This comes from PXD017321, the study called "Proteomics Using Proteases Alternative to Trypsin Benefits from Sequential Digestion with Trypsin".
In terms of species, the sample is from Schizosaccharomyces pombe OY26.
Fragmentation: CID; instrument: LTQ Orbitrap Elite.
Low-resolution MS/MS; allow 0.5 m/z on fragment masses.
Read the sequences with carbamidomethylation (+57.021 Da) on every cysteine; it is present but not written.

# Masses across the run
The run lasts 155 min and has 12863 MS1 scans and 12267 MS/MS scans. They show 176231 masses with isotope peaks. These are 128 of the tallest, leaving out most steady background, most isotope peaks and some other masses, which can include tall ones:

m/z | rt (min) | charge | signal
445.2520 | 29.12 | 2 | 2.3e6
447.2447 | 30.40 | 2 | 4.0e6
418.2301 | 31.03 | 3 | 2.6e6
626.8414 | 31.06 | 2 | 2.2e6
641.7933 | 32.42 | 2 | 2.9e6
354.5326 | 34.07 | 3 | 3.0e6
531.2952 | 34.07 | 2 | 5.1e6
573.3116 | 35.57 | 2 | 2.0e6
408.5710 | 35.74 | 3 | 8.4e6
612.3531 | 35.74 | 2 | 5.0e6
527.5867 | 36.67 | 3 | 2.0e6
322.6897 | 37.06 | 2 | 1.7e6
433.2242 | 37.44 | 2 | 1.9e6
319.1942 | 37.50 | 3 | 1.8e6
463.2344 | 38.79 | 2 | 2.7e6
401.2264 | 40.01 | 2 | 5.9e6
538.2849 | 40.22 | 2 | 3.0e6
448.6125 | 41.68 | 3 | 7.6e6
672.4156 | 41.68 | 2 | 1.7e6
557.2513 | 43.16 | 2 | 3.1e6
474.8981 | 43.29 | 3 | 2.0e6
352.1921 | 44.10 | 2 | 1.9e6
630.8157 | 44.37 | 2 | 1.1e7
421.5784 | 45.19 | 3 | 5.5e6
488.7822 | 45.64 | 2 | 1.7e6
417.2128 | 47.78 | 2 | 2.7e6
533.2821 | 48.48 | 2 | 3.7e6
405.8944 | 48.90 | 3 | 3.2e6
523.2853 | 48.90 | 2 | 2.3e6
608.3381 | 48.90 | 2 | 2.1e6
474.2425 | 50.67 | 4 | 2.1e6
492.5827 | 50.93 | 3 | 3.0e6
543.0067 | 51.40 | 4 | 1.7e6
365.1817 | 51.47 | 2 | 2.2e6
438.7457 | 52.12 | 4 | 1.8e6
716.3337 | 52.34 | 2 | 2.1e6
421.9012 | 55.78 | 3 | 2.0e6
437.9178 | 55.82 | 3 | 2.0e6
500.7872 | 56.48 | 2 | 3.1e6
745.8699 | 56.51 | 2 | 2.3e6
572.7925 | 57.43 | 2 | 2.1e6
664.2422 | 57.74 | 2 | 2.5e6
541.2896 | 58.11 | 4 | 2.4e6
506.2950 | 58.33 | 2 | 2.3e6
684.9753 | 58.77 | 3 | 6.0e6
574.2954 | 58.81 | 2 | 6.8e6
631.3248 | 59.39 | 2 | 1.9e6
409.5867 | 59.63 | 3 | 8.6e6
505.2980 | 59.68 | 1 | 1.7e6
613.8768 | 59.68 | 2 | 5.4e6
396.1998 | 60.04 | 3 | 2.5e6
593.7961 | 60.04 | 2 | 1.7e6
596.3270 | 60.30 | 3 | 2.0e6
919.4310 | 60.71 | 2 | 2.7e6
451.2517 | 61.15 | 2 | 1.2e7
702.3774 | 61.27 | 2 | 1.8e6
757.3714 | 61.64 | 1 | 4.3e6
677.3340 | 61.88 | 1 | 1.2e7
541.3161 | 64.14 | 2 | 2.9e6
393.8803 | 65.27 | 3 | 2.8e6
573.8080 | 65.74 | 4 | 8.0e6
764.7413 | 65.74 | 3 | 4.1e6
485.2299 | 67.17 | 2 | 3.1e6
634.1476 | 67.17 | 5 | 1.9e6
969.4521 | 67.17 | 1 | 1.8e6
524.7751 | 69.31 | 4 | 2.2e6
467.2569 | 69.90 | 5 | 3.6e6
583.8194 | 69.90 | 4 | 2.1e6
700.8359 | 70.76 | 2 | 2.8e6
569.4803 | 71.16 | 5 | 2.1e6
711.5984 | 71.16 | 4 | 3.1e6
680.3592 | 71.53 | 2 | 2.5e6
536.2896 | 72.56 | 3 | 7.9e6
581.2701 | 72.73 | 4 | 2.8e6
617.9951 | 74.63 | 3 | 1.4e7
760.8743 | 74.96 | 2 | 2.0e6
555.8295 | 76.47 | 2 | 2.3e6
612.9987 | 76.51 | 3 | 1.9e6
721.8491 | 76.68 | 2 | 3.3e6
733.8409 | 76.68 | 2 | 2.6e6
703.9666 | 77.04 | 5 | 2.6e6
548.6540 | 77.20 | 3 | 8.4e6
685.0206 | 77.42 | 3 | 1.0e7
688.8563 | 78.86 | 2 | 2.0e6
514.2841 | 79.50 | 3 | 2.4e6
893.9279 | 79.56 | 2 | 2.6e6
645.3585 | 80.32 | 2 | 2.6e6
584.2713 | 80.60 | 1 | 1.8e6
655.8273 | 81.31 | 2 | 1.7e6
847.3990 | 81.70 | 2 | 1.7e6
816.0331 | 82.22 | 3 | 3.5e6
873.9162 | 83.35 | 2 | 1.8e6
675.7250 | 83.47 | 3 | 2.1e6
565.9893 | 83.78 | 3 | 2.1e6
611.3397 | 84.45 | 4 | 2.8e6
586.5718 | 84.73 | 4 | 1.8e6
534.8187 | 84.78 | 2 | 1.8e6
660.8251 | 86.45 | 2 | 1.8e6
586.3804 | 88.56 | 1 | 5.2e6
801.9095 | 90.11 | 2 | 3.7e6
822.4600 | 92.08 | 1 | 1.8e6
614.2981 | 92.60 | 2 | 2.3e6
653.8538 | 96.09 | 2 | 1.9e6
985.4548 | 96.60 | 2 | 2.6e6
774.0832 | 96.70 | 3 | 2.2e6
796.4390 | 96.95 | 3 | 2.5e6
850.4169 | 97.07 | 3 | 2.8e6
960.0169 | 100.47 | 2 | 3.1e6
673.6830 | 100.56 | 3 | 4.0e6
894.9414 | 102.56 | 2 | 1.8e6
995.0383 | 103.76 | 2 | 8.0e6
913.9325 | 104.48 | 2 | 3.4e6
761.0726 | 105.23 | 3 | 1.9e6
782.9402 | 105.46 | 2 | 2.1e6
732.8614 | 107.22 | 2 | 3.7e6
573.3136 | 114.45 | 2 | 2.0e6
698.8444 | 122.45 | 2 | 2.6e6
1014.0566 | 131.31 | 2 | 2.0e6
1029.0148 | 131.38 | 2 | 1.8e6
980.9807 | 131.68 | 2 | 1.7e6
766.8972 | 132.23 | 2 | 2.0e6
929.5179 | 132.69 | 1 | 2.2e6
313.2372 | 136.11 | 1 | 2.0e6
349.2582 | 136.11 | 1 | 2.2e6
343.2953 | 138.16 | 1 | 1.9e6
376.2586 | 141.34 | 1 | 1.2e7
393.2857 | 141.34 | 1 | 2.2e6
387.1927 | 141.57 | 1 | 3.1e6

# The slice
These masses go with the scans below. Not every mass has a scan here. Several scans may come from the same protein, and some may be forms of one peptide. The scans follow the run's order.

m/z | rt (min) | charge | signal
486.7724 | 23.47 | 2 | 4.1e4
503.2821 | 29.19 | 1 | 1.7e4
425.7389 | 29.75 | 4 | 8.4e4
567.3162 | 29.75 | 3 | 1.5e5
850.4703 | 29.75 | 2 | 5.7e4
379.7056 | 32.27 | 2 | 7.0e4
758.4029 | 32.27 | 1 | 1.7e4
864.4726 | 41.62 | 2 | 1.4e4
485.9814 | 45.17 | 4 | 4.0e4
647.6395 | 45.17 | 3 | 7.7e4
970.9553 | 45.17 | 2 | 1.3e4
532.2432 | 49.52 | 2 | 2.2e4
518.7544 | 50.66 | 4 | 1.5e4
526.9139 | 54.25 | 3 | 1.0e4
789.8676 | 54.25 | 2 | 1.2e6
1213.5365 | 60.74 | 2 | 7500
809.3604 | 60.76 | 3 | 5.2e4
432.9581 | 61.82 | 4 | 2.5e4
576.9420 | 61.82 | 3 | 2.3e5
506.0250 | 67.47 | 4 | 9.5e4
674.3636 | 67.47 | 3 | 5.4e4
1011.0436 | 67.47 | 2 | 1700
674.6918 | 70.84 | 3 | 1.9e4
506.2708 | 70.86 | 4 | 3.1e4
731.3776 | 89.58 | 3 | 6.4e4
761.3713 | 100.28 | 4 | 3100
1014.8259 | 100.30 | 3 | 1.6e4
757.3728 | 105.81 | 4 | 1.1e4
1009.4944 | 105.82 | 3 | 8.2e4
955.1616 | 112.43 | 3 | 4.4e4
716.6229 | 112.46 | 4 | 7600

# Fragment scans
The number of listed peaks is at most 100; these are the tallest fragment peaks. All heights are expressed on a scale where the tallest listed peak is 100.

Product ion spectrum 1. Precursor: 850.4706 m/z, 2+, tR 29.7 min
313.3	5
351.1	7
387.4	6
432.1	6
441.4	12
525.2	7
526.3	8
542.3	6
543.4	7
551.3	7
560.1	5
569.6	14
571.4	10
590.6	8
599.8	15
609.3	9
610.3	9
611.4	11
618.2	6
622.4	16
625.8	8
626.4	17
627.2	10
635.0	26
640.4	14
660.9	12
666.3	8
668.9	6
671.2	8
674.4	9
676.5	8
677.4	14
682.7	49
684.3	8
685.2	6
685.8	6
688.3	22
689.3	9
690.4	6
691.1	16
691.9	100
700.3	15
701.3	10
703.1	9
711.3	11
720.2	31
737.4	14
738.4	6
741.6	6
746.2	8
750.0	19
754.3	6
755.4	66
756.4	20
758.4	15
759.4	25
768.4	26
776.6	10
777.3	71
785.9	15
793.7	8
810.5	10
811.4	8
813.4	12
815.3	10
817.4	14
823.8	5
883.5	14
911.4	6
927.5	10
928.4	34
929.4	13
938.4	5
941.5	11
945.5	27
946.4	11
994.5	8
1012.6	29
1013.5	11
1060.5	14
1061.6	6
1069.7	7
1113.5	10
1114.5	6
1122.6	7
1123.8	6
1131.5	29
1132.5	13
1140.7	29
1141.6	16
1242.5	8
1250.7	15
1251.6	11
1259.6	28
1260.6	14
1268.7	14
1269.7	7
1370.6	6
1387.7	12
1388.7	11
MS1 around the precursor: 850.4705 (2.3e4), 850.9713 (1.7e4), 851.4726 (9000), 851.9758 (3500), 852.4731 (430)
Fragment assignments:
313.3  b3
432.1  y4
441.4  b4
542.3  y5-H2O
551.3  b5-H2O
560.1  y5
622.4  b6-H2O
635.0  b11^2
640.4  b6
671.2  y6-NH3
688.3  y6
689.3  y6 M+1
691.9  b12^2
720.2  b13^2
737.4  b7-H2O
755.4  b7
756.4  b7 M+1
758.4  y13^2
777.3  b14^2
817.4  y7
883.5  b8
927.5  y8-H2O
928.4  y8-NH3
929.4  y8-NH3 M+1
945.5  y8
946.4  y8 M+1
994.5  b9-H2O
1012.6  b9
1013.5  b9 M+1
1060.5  y9
1061.6  y9 M+1
1113.5  y10-H2O
1122.6  b10-H2O
1131.5  y10
1132.5  y10 M+1
1140.7  b10
1141.6  b10 M+1
1242.5  y11-NH3
1250.7  b11-H2O
1251.6  b11-H2O M+1
1259.6  y11
1260.6  y11 M+1
1268.7  b11
1269.7  b11 M+1
1370.6  y12-NH3
1387.7  y12
1388.7  y12 M+1
Rank 1: ALKKKADQEKQIGNE (0.99)
From: Heat shock protein sti1 homolog (sti1, Q9USI5)

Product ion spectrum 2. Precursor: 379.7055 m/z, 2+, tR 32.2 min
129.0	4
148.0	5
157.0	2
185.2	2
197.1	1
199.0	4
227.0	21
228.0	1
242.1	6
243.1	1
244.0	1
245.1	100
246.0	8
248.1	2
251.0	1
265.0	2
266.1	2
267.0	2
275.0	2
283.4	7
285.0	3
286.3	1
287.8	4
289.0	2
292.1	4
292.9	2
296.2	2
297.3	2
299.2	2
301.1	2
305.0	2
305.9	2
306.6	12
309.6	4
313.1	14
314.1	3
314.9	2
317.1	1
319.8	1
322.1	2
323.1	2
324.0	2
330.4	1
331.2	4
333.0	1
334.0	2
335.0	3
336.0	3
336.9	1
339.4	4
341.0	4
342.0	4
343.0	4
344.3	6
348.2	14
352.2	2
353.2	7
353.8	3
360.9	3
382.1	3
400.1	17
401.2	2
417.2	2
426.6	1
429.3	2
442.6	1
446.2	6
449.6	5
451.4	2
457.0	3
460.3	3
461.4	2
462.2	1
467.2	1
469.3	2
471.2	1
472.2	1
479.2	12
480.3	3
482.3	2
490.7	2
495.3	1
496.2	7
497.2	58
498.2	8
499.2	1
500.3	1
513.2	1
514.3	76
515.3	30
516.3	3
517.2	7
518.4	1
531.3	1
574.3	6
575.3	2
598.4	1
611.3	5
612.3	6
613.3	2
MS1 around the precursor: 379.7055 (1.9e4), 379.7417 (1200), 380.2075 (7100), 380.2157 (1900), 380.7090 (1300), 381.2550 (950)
Fragment assignments:
148.0  y1
227.0  y2-H2O
242.1  b2
245.1  y2
313.1  b3
400.1  b4
401.2  b4 M+1
446.2  y4
496.2  b5-H2O
497.2  b5-NH3
498.2  b5-NH3 M+1
514.3  b5
515.3  b5 M+1
517.2  y5
518.4  y5 M+1
611.3  b6
612.3  y6-H2O
613.3  y6-H2O M+1
Rank 1: KLASNPE (0.99)
From: Heat shock protein sti1 homolog (sti1, Q9USI5)

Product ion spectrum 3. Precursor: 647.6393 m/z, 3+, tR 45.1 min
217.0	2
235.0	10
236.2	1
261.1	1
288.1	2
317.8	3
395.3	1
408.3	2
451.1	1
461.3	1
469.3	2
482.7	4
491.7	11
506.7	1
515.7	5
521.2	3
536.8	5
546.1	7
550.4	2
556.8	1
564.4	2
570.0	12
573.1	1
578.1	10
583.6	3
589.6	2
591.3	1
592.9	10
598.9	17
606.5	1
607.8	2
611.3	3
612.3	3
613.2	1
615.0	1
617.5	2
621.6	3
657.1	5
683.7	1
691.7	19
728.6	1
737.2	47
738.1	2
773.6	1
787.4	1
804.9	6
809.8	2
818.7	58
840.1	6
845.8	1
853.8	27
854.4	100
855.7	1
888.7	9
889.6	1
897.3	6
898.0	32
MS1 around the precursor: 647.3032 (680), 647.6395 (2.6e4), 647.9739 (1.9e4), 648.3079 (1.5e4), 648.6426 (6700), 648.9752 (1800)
Fragment assignments:
235.0  y2
317.8  b5^2
469.3  y4
491.7  b12^3
521.2  b4
570.0  b14^3
578.1  b9^2
598.9  b15^3
611.3  y5-H2O
621.6  b10^2
657.1  b11^2
737.2  b12^2
818.7  b13^2
853.8  b14^2
Rank 1: RNHILYSNRSACYASE (0.99)
From: Heat shock protein sti1 homolog (sti1, Q9USI5)

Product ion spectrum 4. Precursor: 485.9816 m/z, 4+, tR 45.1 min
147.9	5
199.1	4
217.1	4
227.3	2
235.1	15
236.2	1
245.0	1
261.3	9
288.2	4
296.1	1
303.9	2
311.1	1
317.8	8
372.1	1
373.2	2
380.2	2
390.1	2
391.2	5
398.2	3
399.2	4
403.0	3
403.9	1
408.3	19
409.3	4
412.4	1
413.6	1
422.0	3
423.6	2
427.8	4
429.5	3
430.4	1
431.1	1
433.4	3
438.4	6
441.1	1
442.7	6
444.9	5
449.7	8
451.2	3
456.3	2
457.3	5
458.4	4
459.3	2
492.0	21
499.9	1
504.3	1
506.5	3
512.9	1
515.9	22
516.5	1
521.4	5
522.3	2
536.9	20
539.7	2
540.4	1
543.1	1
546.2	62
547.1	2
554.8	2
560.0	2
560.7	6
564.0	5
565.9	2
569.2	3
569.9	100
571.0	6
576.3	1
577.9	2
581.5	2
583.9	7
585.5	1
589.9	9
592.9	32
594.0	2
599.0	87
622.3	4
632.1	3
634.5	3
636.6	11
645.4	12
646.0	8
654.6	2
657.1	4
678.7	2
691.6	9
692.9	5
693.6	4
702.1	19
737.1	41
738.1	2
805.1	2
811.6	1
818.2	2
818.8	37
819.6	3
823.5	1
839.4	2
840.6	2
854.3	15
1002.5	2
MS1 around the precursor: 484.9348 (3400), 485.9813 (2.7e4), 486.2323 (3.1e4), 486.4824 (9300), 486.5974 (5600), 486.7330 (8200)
The same neutral mass as scan 3, in a different charge state and at about the same time. The peaks in common include that scan's b4, b12^2, b12^3, b13^2, b14^2, b14^3, b15^3 and y2.
Fragment assignments:
147.9  y1
217.1  y2-H2O
235.1  y2
261.3  b4^2
391.2  b3-NH3
408.3  b3
409.3  b3 M+1
451.2  y4-H2O
492.0  b12^3
521.4  b4
522.3  b4 M+1
546.2  b13^3
569.9  b14^3
599.0  b15^3
634.5  b5
645.4  y11-H2O^2
702.1  y12-H2O^2 or y12-NH3^2
737.1  b12^2
818.8  b13^2
854.3  b14^2
Rank 1: RNHILYSNRSACYASE (0.99)
From: Heat shock protein sti1 homolog (sti1, Q9USI5)

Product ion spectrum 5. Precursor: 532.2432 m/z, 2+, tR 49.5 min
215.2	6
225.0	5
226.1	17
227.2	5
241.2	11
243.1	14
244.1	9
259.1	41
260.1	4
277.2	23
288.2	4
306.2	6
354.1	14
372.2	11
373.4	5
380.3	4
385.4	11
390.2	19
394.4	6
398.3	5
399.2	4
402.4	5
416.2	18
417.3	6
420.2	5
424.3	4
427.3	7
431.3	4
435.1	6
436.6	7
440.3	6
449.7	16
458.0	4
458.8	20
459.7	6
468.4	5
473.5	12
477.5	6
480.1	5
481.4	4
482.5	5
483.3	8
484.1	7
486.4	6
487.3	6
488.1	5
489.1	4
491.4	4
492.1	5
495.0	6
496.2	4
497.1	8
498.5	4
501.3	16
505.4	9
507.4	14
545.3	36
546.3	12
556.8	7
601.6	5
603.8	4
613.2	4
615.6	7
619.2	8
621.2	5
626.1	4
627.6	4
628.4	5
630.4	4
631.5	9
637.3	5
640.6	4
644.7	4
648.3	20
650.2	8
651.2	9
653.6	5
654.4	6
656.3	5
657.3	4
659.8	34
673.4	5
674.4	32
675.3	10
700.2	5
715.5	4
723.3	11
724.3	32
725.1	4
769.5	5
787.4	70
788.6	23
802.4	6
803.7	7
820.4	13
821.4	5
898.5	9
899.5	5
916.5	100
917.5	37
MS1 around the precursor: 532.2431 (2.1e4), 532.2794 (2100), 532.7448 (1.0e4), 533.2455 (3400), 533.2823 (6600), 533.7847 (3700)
Fragment assignments:
226.1  b2-H2O
277.2  y2
372.2  y3-H2O
390.2  y3
398.3  b4-H2O
416.2  b4
417.3  b4 M+1
458.8  b8^2
501.3  y4-H2O
545.3  b5
546.3  b5 M+1
630.4  y5-H2O
648.3  y5
656.3  b6-H2O
674.4  b6
675.3  b6 M+1
769.5  b7-H2O
787.4  b7
788.6  b7 M+1
802.4  y7-H2O
820.4  y7
821.4  y7 M+1
898.5  b8-H2O
916.5  b8
917.5  b8 M+1
Rank 1: DKTAEELEE (0.99)
From: Heat shock protein sti1 homolog (sti1, Q9USI5)

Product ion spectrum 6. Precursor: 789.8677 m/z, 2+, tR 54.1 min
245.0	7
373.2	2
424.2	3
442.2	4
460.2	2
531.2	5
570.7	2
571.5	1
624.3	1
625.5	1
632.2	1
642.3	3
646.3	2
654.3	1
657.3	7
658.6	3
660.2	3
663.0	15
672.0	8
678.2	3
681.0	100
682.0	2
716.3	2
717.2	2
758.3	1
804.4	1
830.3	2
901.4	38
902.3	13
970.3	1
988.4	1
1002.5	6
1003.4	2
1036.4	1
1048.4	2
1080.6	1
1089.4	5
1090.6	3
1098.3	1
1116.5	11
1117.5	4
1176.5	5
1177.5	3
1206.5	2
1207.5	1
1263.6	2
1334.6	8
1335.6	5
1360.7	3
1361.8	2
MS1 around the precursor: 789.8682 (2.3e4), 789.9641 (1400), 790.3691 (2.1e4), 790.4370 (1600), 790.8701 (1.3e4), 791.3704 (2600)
Fragment assignments:
245.0  y2
373.2  y3
442.2  y9-H2O^2
531.2  y5
646.3  y6
660.2  b7-H2O
672.0  y14-H2O^2
678.2  b7
681.0  y14^2
901.4  y9
902.3  y9 M+1
1002.5  y10
1003.4  y10 M+1
1048.4  b11
1089.4  y11
1090.6  y11 M+1
1176.5  y12
1177.5  y12 M+1
1206.5  b13
1207.5  b13 M+1
1263.6  y13
1334.6  b14
1335.6  b14 M+1
1360.7  y14
1361.8  y14 M+1
Rank 1: FAPSSSTPSADSAKPE (0.99)
From: Heat shock protein sti1 homolog (sti1, Q9USI5)

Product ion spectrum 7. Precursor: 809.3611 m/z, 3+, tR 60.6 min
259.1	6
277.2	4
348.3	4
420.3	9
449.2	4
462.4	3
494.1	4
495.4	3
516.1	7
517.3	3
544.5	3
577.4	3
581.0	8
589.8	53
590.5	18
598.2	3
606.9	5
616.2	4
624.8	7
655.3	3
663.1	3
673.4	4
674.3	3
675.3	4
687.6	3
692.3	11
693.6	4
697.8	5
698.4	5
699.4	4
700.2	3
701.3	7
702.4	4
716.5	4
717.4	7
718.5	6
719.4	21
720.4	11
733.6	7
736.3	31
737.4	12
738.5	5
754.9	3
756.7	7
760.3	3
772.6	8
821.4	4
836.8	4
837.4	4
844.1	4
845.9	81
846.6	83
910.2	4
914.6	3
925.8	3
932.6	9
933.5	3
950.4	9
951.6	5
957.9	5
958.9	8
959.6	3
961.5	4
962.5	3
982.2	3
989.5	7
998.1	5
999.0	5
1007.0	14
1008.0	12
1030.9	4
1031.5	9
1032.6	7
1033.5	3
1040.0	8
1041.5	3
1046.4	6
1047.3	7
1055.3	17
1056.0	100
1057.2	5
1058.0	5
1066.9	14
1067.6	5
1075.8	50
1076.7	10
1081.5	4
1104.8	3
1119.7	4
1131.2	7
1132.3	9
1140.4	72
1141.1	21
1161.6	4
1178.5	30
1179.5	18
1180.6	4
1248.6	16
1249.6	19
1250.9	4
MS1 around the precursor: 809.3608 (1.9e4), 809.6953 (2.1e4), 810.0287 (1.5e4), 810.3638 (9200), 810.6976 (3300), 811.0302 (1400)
Fragment assignments:
277.2  y2
449.2  y4
577.4  y5
589.8  y10^2
692.3  y6
697.8  y12^2
719.4  b7-NH3
720.4  b7-NH3 M+1
736.3  b7
737.4  b7 M+1
821.4  y7
845.9  y15^2
950.4  y8
951.6  y8 M+1
958.9  y17^2
961.5  b9
962.5  b9 M+1
1007.0  y18^2
1040.0  b19^2
1055.3  y19^2
1066.9  b20-H2O^2 or b20-NH3^2
1075.8  b20^2
1081.5  y9
1119.7  b11
1140.4  b21^2
1178.5  y10
1179.5  y10 M+1
1248.6  b12
Rank 1: TTNPPPQPQASEPMEEDKTAEE (0.99)
From: Heat shock protein sti1 homolog (sti1, Q9USI5)

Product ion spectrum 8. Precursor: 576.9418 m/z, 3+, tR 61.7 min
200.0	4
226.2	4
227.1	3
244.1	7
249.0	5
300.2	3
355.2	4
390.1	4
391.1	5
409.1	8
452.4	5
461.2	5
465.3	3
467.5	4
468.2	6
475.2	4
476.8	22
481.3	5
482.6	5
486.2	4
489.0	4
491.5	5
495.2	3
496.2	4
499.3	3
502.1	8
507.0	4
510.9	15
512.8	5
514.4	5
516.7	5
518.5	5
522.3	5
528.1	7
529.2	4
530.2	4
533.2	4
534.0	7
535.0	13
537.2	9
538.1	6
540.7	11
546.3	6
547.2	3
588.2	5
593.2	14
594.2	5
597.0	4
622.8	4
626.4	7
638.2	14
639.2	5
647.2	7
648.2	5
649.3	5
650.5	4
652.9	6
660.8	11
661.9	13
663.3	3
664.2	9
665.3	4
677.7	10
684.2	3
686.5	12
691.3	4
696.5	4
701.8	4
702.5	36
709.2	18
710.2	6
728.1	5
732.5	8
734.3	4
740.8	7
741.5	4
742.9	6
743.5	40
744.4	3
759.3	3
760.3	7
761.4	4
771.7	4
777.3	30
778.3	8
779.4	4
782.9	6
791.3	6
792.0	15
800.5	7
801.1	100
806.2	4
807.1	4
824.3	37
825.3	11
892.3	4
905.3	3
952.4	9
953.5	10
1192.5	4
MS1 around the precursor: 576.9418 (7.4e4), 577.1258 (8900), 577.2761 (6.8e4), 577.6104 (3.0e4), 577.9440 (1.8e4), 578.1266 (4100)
Fragment assignments:
244.1  b2
249.0  y2
390.1  b3-NH3
391.1  y3-H2O
409.1  y3
476.8  y8^2
502.1  b9-NH3^2 or b9-H2O^2
510.9  b9^2
533.2  y9^2
537.2  y4
593.2  b5
594.2  b5 M+1
638.2  y5
639.2  y5 M+1
647.2  b6-NH3
660.8  b12^2
661.9  y12^2
664.2  b6
665.3  b6 M+1
709.2  y6
710.2  y6 M+1
740.8  b13^2
743.5  y13^2
777.3  b7
778.3  b7 M+1
801.1  y14^2
824.3  y7
825.3  y7 M+1
905.3  b8
952.4  y8
1192.5  b11
Rank 1: KDYADALKDATKCTE (0.99)
From: Heat shock protein sti1 homolog (sti1, Q9USI5)

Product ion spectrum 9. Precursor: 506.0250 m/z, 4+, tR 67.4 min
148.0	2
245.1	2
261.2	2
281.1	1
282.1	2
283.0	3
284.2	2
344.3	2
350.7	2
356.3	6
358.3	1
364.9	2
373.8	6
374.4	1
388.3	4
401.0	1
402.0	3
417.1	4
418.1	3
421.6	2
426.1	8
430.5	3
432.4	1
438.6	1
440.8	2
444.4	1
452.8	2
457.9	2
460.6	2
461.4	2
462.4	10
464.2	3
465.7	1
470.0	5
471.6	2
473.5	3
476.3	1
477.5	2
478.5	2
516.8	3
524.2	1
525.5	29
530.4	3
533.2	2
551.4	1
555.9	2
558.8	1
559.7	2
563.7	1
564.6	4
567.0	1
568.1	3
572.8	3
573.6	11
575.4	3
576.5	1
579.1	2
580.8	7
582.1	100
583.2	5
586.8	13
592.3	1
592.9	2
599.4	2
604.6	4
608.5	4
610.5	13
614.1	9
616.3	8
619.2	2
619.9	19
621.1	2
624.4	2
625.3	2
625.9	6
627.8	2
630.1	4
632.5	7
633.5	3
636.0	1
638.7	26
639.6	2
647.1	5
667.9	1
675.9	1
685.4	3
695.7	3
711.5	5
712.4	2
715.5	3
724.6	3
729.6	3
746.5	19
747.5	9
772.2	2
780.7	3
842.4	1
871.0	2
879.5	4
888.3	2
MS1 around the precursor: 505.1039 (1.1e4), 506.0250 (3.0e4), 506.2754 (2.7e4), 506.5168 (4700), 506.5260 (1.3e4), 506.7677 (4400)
Fragment assignments:
462.4  y4
525.5  b10^2
575.4  y5
576.5  y5 M+1
582.1  b11^2
632.5  y6
633.5  y6 M+1
638.7  b12^2
746.5  y7
747.5  y7 M+1
Rank 1: GLKHDANNAQLLNGLKSVE (0.99)
From: Heat shock protein sti1 homolog (sti1, Q9USI5)

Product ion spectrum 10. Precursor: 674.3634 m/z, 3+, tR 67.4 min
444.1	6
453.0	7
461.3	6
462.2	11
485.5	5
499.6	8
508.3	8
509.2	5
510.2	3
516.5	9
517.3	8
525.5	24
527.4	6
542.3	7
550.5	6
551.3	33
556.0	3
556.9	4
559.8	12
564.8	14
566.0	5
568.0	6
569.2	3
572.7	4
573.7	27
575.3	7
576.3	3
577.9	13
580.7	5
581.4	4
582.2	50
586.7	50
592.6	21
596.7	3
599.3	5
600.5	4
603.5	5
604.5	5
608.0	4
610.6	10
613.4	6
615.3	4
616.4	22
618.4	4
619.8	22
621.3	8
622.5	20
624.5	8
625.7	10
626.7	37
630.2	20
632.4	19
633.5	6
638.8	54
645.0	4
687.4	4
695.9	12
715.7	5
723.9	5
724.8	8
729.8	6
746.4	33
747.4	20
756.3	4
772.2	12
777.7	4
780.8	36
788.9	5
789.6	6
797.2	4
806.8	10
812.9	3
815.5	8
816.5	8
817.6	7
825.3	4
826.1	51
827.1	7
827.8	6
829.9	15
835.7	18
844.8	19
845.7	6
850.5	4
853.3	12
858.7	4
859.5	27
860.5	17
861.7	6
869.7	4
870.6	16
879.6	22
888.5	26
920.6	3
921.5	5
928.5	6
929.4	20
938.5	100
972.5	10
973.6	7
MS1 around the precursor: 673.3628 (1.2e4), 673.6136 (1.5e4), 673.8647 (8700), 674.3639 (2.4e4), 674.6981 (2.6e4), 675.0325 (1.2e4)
The same neutral mass as scan 9, at another charge and at about the same time. Recurring here: that scan's b10^2, b11^2, b12^2, y4, y5, y6 and y7.
Fragment assignments:
462.2  y4
525.5  b10^2
551.3  b5
575.3  y5
576.3  y5 M+1
582.2  b11^2
586.7  y11^2
632.4  y6
633.5  y6 M+1
638.8  b12^2
746.4  y7
747.4  y7 M+1
780.8  b15^2
844.8  b16^2
850.5  b8
859.5  y8
860.5  y8 M+1
921.5  b9
972.5  y9
Rank 1: GLKHDANNAQLLNGLKSVE (0.99)
From: Heat shock protein sti1 homolog (sti1, Q9USI5)

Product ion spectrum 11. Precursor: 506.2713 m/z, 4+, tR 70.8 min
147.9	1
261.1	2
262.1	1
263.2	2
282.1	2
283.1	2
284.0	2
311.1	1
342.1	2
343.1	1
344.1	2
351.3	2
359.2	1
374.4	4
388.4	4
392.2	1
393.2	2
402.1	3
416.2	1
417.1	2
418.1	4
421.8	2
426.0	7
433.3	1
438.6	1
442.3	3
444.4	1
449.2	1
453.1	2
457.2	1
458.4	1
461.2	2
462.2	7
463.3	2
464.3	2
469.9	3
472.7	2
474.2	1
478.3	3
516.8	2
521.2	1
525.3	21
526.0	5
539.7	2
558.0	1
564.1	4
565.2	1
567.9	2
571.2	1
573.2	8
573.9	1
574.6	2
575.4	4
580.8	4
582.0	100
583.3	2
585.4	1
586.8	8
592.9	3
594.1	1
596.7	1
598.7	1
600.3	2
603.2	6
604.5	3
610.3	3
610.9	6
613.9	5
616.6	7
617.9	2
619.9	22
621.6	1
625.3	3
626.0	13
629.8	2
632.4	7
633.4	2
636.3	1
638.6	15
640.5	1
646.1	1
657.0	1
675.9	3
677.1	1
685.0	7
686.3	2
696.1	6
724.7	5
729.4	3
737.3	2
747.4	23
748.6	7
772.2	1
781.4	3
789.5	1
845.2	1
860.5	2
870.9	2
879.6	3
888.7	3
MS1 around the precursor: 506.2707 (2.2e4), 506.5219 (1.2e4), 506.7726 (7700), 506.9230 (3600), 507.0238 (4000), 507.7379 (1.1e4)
Relative to scan 9, the neutral mass is about 0.99 Da heavier. The peaks in common include that scan's b10^2, b11^2, b12^2, y4, y5 and y6.
Fragment assignments:
461.2  b9^2
462.2  y4
463.3  y4 M+1
525.3  b10^2
573.2  b11-H2O^2 or b11-NH3^2
575.4  y5
582.0  b11^2
619.9  b18-H2O^3
626.0  b18^3
632.4  y6
633.4  y6 M+1
638.6  b12^2
696.1  b13^2
729.4  y7-H2O
747.4  y7
748.6  y7 M+1
888.7  b17^2
Rank 1: GLKHDANNAQLLN[Deamidated]GLKSVE (0.98)
From: Heat shock protein sti1 homolog (sti1, Q9USI5)

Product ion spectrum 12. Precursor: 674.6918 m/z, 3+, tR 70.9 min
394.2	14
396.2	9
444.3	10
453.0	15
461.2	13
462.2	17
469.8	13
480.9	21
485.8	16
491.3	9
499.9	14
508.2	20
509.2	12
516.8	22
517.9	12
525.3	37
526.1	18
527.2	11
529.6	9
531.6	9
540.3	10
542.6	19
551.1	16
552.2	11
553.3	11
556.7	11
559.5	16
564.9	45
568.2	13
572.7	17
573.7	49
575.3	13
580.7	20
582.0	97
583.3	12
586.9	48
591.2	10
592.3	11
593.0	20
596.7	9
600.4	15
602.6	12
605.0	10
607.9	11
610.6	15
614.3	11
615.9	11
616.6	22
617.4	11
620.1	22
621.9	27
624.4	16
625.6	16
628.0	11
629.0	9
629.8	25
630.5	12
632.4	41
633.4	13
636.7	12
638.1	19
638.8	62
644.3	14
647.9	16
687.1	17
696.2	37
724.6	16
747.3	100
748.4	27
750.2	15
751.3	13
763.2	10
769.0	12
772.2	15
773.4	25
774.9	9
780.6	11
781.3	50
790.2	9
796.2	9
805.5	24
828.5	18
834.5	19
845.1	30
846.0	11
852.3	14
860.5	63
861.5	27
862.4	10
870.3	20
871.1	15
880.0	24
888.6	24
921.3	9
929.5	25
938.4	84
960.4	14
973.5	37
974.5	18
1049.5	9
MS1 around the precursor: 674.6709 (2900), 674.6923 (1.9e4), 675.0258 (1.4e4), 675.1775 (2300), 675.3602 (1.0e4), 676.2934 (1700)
The same neutral mass as scan 11, at another charge and at about the same time. Recurring here: scan 11's b11^2, b12^2, b13^2, b17^2, y4, y5, y6 and y7.
Fragment assignments:
461.2  b9^2
462.2  y4
525.3  b10^2
551.1  b5 or y10^2
575.3  y5
582.0  b11^2
586.9  y11^2
632.4  y6
633.4  y6 M+1
638.8  b12^2
696.2  b13^2
747.3  y7
748.4  y7 M+1
781.3  b15^2
845.1  b16^2
860.5  y8
861.5  y8 M+1
888.6  b17^2
921.3  b9
938.4  b18^2
973.5  y9
974.5  y9 M+1
1049.5  b10
Rank 1: GLKHDANNAQLLN[Deamidated]GLKSVE (0.99)
From: Heat shock protein sti1 homolog (sti1, Q9USI5)

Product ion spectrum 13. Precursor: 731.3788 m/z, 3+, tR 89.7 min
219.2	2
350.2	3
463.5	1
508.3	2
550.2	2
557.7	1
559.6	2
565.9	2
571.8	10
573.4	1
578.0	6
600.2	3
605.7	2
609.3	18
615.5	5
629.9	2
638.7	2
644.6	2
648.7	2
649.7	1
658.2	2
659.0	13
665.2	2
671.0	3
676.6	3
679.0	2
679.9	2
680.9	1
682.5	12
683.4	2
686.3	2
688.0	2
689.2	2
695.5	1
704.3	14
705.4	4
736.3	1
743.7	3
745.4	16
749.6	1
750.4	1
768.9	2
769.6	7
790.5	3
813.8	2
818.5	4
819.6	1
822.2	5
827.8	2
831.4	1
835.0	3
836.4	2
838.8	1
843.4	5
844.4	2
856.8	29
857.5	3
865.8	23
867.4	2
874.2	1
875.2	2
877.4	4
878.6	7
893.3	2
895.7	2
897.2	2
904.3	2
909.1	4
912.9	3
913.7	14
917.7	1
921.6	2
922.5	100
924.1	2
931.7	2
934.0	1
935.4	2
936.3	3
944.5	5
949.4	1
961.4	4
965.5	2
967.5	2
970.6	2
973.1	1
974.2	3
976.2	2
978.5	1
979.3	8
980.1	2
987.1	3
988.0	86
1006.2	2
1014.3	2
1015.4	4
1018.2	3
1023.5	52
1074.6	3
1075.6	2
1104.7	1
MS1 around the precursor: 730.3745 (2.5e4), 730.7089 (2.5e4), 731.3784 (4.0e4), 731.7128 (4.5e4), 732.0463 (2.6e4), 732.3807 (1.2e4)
Fragment assignments:
350.2  y3
508.3  b5
550.2  y5
609.3  b17-H2O^3
682.5  b19^3
688.0  b12^2
704.3  y7
705.4  y7 M+1
818.5  y8
819.6  y8 M+1
822.2  b15^2
856.8  b16-H2O^2
865.8  b16^2
877.4  b8
878.6  y16^2
922.5  b17^2
988.0  b18^2
1023.5  b19^2
1074.6  y10
1075.6  y10 M+1
Rank 1: SAFMAKLQKIQQNPGSIMAE (0.99)
From: Heat shock protein sti1 homolog (sti1, Q9USI5)

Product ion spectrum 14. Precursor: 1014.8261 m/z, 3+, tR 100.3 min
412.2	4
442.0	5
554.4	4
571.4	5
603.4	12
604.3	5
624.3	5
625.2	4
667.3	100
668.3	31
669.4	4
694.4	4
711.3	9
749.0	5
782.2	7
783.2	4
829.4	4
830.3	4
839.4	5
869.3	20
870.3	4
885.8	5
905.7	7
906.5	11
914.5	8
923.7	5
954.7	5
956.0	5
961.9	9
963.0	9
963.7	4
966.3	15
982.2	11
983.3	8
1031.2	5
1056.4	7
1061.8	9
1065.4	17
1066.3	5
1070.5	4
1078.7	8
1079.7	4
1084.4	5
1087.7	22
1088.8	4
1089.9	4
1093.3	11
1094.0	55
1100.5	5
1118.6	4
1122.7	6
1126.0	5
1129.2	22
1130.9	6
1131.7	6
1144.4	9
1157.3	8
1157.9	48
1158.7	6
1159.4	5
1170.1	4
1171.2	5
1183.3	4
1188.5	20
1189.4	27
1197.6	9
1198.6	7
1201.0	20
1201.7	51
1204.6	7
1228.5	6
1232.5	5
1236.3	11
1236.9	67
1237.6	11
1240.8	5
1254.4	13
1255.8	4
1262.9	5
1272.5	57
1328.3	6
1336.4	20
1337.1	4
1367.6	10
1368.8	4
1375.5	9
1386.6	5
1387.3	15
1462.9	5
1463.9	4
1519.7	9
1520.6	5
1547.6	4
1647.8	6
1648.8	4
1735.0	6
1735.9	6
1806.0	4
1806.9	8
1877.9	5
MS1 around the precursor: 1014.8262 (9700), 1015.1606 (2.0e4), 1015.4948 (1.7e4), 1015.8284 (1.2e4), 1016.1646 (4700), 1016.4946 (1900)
Fragment assignments:
571.4  b6
624.3  b7-H2O
667.3  y5
668.3  y5 M+1
711.3  b8-H2O
782.2  y6
783.2  y6 M+1
839.4  b10-H2O
869.3  y7
870.3  y7 M+1
923.7  b20^2
982.2  y8
983.3  y8 M+1
1065.4  y19^2
1087.7  b23^2
1094.0  y20^2
1100.5  b13-H2O
1118.6  b13
1129.2  y21^2
1157.9  y22^2
1188.5  b25^2
1197.6  y10
1198.6  y10 M+1
1201.0  y23^2
1232.5  b14
1236.9  y24^2 or b26^2
1254.4  y11
1272.5  y25^2
1336.4  y26^2
1367.6  y12
1386.6  y27^2
1547.6  b17
Rank 1: AAQTQAASGAGGFNPFAKLGSQLSDPKFM[Oxidation]E (0.99)
From: Heat shock protein sti1 homolog (sti1, Q9USI5)

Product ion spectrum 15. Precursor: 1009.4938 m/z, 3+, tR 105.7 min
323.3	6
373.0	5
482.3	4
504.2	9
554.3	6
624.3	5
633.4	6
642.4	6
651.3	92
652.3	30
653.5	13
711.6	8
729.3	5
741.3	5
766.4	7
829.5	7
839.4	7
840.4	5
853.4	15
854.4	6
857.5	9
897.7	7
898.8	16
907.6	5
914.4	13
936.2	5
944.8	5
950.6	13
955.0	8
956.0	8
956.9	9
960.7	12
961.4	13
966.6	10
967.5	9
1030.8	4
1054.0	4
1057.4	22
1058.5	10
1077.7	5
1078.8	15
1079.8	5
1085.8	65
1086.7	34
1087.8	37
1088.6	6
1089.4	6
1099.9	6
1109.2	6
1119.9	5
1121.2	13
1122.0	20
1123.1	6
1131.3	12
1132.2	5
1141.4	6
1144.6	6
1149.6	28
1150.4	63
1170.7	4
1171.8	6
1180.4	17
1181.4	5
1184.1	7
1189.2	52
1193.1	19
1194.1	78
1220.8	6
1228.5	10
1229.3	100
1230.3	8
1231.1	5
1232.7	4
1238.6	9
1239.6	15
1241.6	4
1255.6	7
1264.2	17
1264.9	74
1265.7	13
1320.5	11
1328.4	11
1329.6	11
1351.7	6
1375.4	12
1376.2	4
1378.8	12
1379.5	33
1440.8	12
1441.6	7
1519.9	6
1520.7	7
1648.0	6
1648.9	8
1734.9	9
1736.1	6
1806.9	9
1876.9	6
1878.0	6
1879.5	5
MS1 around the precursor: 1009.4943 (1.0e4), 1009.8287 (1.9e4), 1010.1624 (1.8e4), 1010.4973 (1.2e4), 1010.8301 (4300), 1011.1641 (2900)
Relative to scan 14, this peptide measures about 16.00 Da lighter. Recurring here: that scan's b14 and b23^2. Shifted by that mass: that scan's y5 to 651.3, y6 to 766.4, y7 to 853.4, y8 to 966.6, y11 to 1238.6.
Fragment assignments:
482.3  b5-H2O
624.3  b7-H2O
633.4  y5-H2O
642.4  b7
651.3  y5
652.3  y5 M+1
729.3  b8
766.4  y6
839.4  b10-H2O
853.4  y7
854.4  y7 M+1
857.5  b10
914.4  b11
955.0  y17^2
960.7  b29^3
966.6  y8
1057.4  y19^2
1078.8  b23-H2O^2
1085.8  y20^2
1087.8  b23^2
1121.2  y21^2
1122.0  b24-H2O^2
1131.3  b24^2
1149.6  y22^2
1184.1  y23-H2O^2
1193.1  y23^2
1232.7  b14
1238.6  y11
1264.2  y25^2
1328.4  y26^2
1351.7  y12
1378.8  y27^2
Rank 1: AAQTQAASGAGGFNPFAKLGSQLSDPKFME (0.99)
From: Heat shock protein sti1 homolog (sti1, Q9USI5)

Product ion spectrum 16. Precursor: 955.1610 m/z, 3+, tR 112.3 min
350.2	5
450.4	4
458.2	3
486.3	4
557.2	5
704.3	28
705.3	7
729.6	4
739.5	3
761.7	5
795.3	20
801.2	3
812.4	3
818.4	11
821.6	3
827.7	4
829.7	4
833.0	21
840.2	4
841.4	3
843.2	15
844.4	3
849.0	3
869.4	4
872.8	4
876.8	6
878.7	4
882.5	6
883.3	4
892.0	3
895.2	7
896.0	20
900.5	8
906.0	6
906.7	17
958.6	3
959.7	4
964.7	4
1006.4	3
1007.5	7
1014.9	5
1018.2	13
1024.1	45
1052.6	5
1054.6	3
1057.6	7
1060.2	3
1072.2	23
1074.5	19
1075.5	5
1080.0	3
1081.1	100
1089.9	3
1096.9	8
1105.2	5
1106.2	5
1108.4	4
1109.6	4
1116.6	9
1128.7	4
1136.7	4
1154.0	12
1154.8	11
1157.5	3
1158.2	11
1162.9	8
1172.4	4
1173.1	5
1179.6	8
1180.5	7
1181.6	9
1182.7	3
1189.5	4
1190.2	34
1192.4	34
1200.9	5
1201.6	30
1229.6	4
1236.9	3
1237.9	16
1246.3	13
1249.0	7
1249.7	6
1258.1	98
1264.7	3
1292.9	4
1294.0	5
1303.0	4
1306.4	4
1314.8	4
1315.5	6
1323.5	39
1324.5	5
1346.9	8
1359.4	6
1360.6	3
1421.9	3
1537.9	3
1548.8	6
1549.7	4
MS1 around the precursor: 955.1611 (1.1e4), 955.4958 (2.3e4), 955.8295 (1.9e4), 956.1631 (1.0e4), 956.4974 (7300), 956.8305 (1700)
Compared with scan 13, the neutral mass is about 671.35 Da heavier. Shared peaks include scan 13's y3, y7, y8 and y10. Moved by the same mass, divided by the ion's charge: scan 13's b5 to 1179.6 (b12 here), b8 to 1548.8 (b15 here), b16^2 to 1201.6 (b23^2 here), b17^2 to 1258.1 (b24^2 here), b18^2 to 1323.5 (b25^2 here).
Fragment assignments:
350.2  y3
486.3  b5
557.2  b6
704.3  y7
705.3  y7 M+1
812.4  b9-H2O
818.4  y8
843.2  y15^2
896.0  b17^2
900.5  b26-H2O^3 or b26-NH3^3
1074.5  y10
1075.5  y10 M+1
1108.4  b11
1154.0  y21^2
1179.6  b12
1180.5  b12 M+1
1201.6  b23^2
1246.3  y23^2
1258.1  b24^2
1315.5  y12
1323.5  b25^2
1548.8  b15
1549.7  b15 M+1
Rank 1: TASLLADSAFMAKLQKIQQNPGSIMAE (0.99)
From: Heat shock protein sti1 homolog (sti1, Q9USI5)

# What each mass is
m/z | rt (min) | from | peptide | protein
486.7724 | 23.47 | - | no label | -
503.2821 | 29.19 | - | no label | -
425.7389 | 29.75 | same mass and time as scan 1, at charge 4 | ALKKKADQEKQIGNE | sti1
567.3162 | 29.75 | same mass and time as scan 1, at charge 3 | ALKKKADQEKQIGNE | sti1
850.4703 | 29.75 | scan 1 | ALKKKADQEKQIGNE | sti1
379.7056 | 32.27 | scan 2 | KLASNPE | sti1
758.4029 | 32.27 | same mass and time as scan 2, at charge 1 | KLASNPE | sti1
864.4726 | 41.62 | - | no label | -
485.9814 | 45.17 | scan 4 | RNHILYSNRSACYASE | sti1
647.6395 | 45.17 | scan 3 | RNHILYSNRSACYASE | sti1
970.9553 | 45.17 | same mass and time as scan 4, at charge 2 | RNHILYSNRSACYASE | sti1
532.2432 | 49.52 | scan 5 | DKTAEELEE | sti1
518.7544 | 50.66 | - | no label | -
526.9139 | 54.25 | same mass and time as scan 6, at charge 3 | FAPSSSTPSADSAKPE | sti1
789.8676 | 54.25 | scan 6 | FAPSSSTPSADSAKPE | sti1
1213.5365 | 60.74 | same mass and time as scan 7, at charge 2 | TTNPPPQPQASEPMEEDKTAEE | sti1
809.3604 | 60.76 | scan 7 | TTNPPPQPQASEPMEEDKTAEE | sti1
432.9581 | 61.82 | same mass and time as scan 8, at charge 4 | KDYADALKDATKCTE | sti1
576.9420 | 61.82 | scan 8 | KDYADALKDATKCTE | sti1
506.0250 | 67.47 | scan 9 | GLKHDANNAQLLNGLKSVE | sti1
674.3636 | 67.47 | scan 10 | GLKHDANNAQLLNGLKSVE | sti1
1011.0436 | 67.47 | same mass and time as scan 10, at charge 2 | GLKHDANNAQLLNGLKSVE | sti1
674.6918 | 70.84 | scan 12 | GLKHDANNAQLLN[Deamidated]GLKSVE | sti1
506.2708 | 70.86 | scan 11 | GLKHDANNAQLLN[Deamidated]GLKSVE | sti1
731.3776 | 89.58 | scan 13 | SAFMAKLQKIQQNPGSIMAE | sti1
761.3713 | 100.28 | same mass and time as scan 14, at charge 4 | AAQTQAASGAGGFNPFAKLGSQLSDPKFM[Oxidation]E | sti1
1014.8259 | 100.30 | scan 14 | AAQTQAASGAGGFNPFAKLGSQLSDPKFM[Oxidation]E | sti1
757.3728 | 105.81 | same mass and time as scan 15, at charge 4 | AAQTQAASGAGGFNPFAKLGSQLSDPKFME | sti1
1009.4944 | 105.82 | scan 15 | AAQTQAASGAGGFNPFAKLGSQLSDPKFME | sti1
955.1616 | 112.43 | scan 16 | TASLLADSAFMAKLQKIQQNPGSIMAE | sti1
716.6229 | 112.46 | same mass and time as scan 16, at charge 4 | TASLLADSAFMAKLQKIQQNPGSIMAE | sti1

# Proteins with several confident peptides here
- Scans 1, 2, 3, 4, 5, 6, 7, 8, 9, 10, 11, 12, 13, 14, 15 and 16: 11 peptides of Heat shock protein sti1 homolog (sti1, Q9USI5). These scans cover residues 34-64, 96-178, 214-254 and 260-274 of its 591 residues.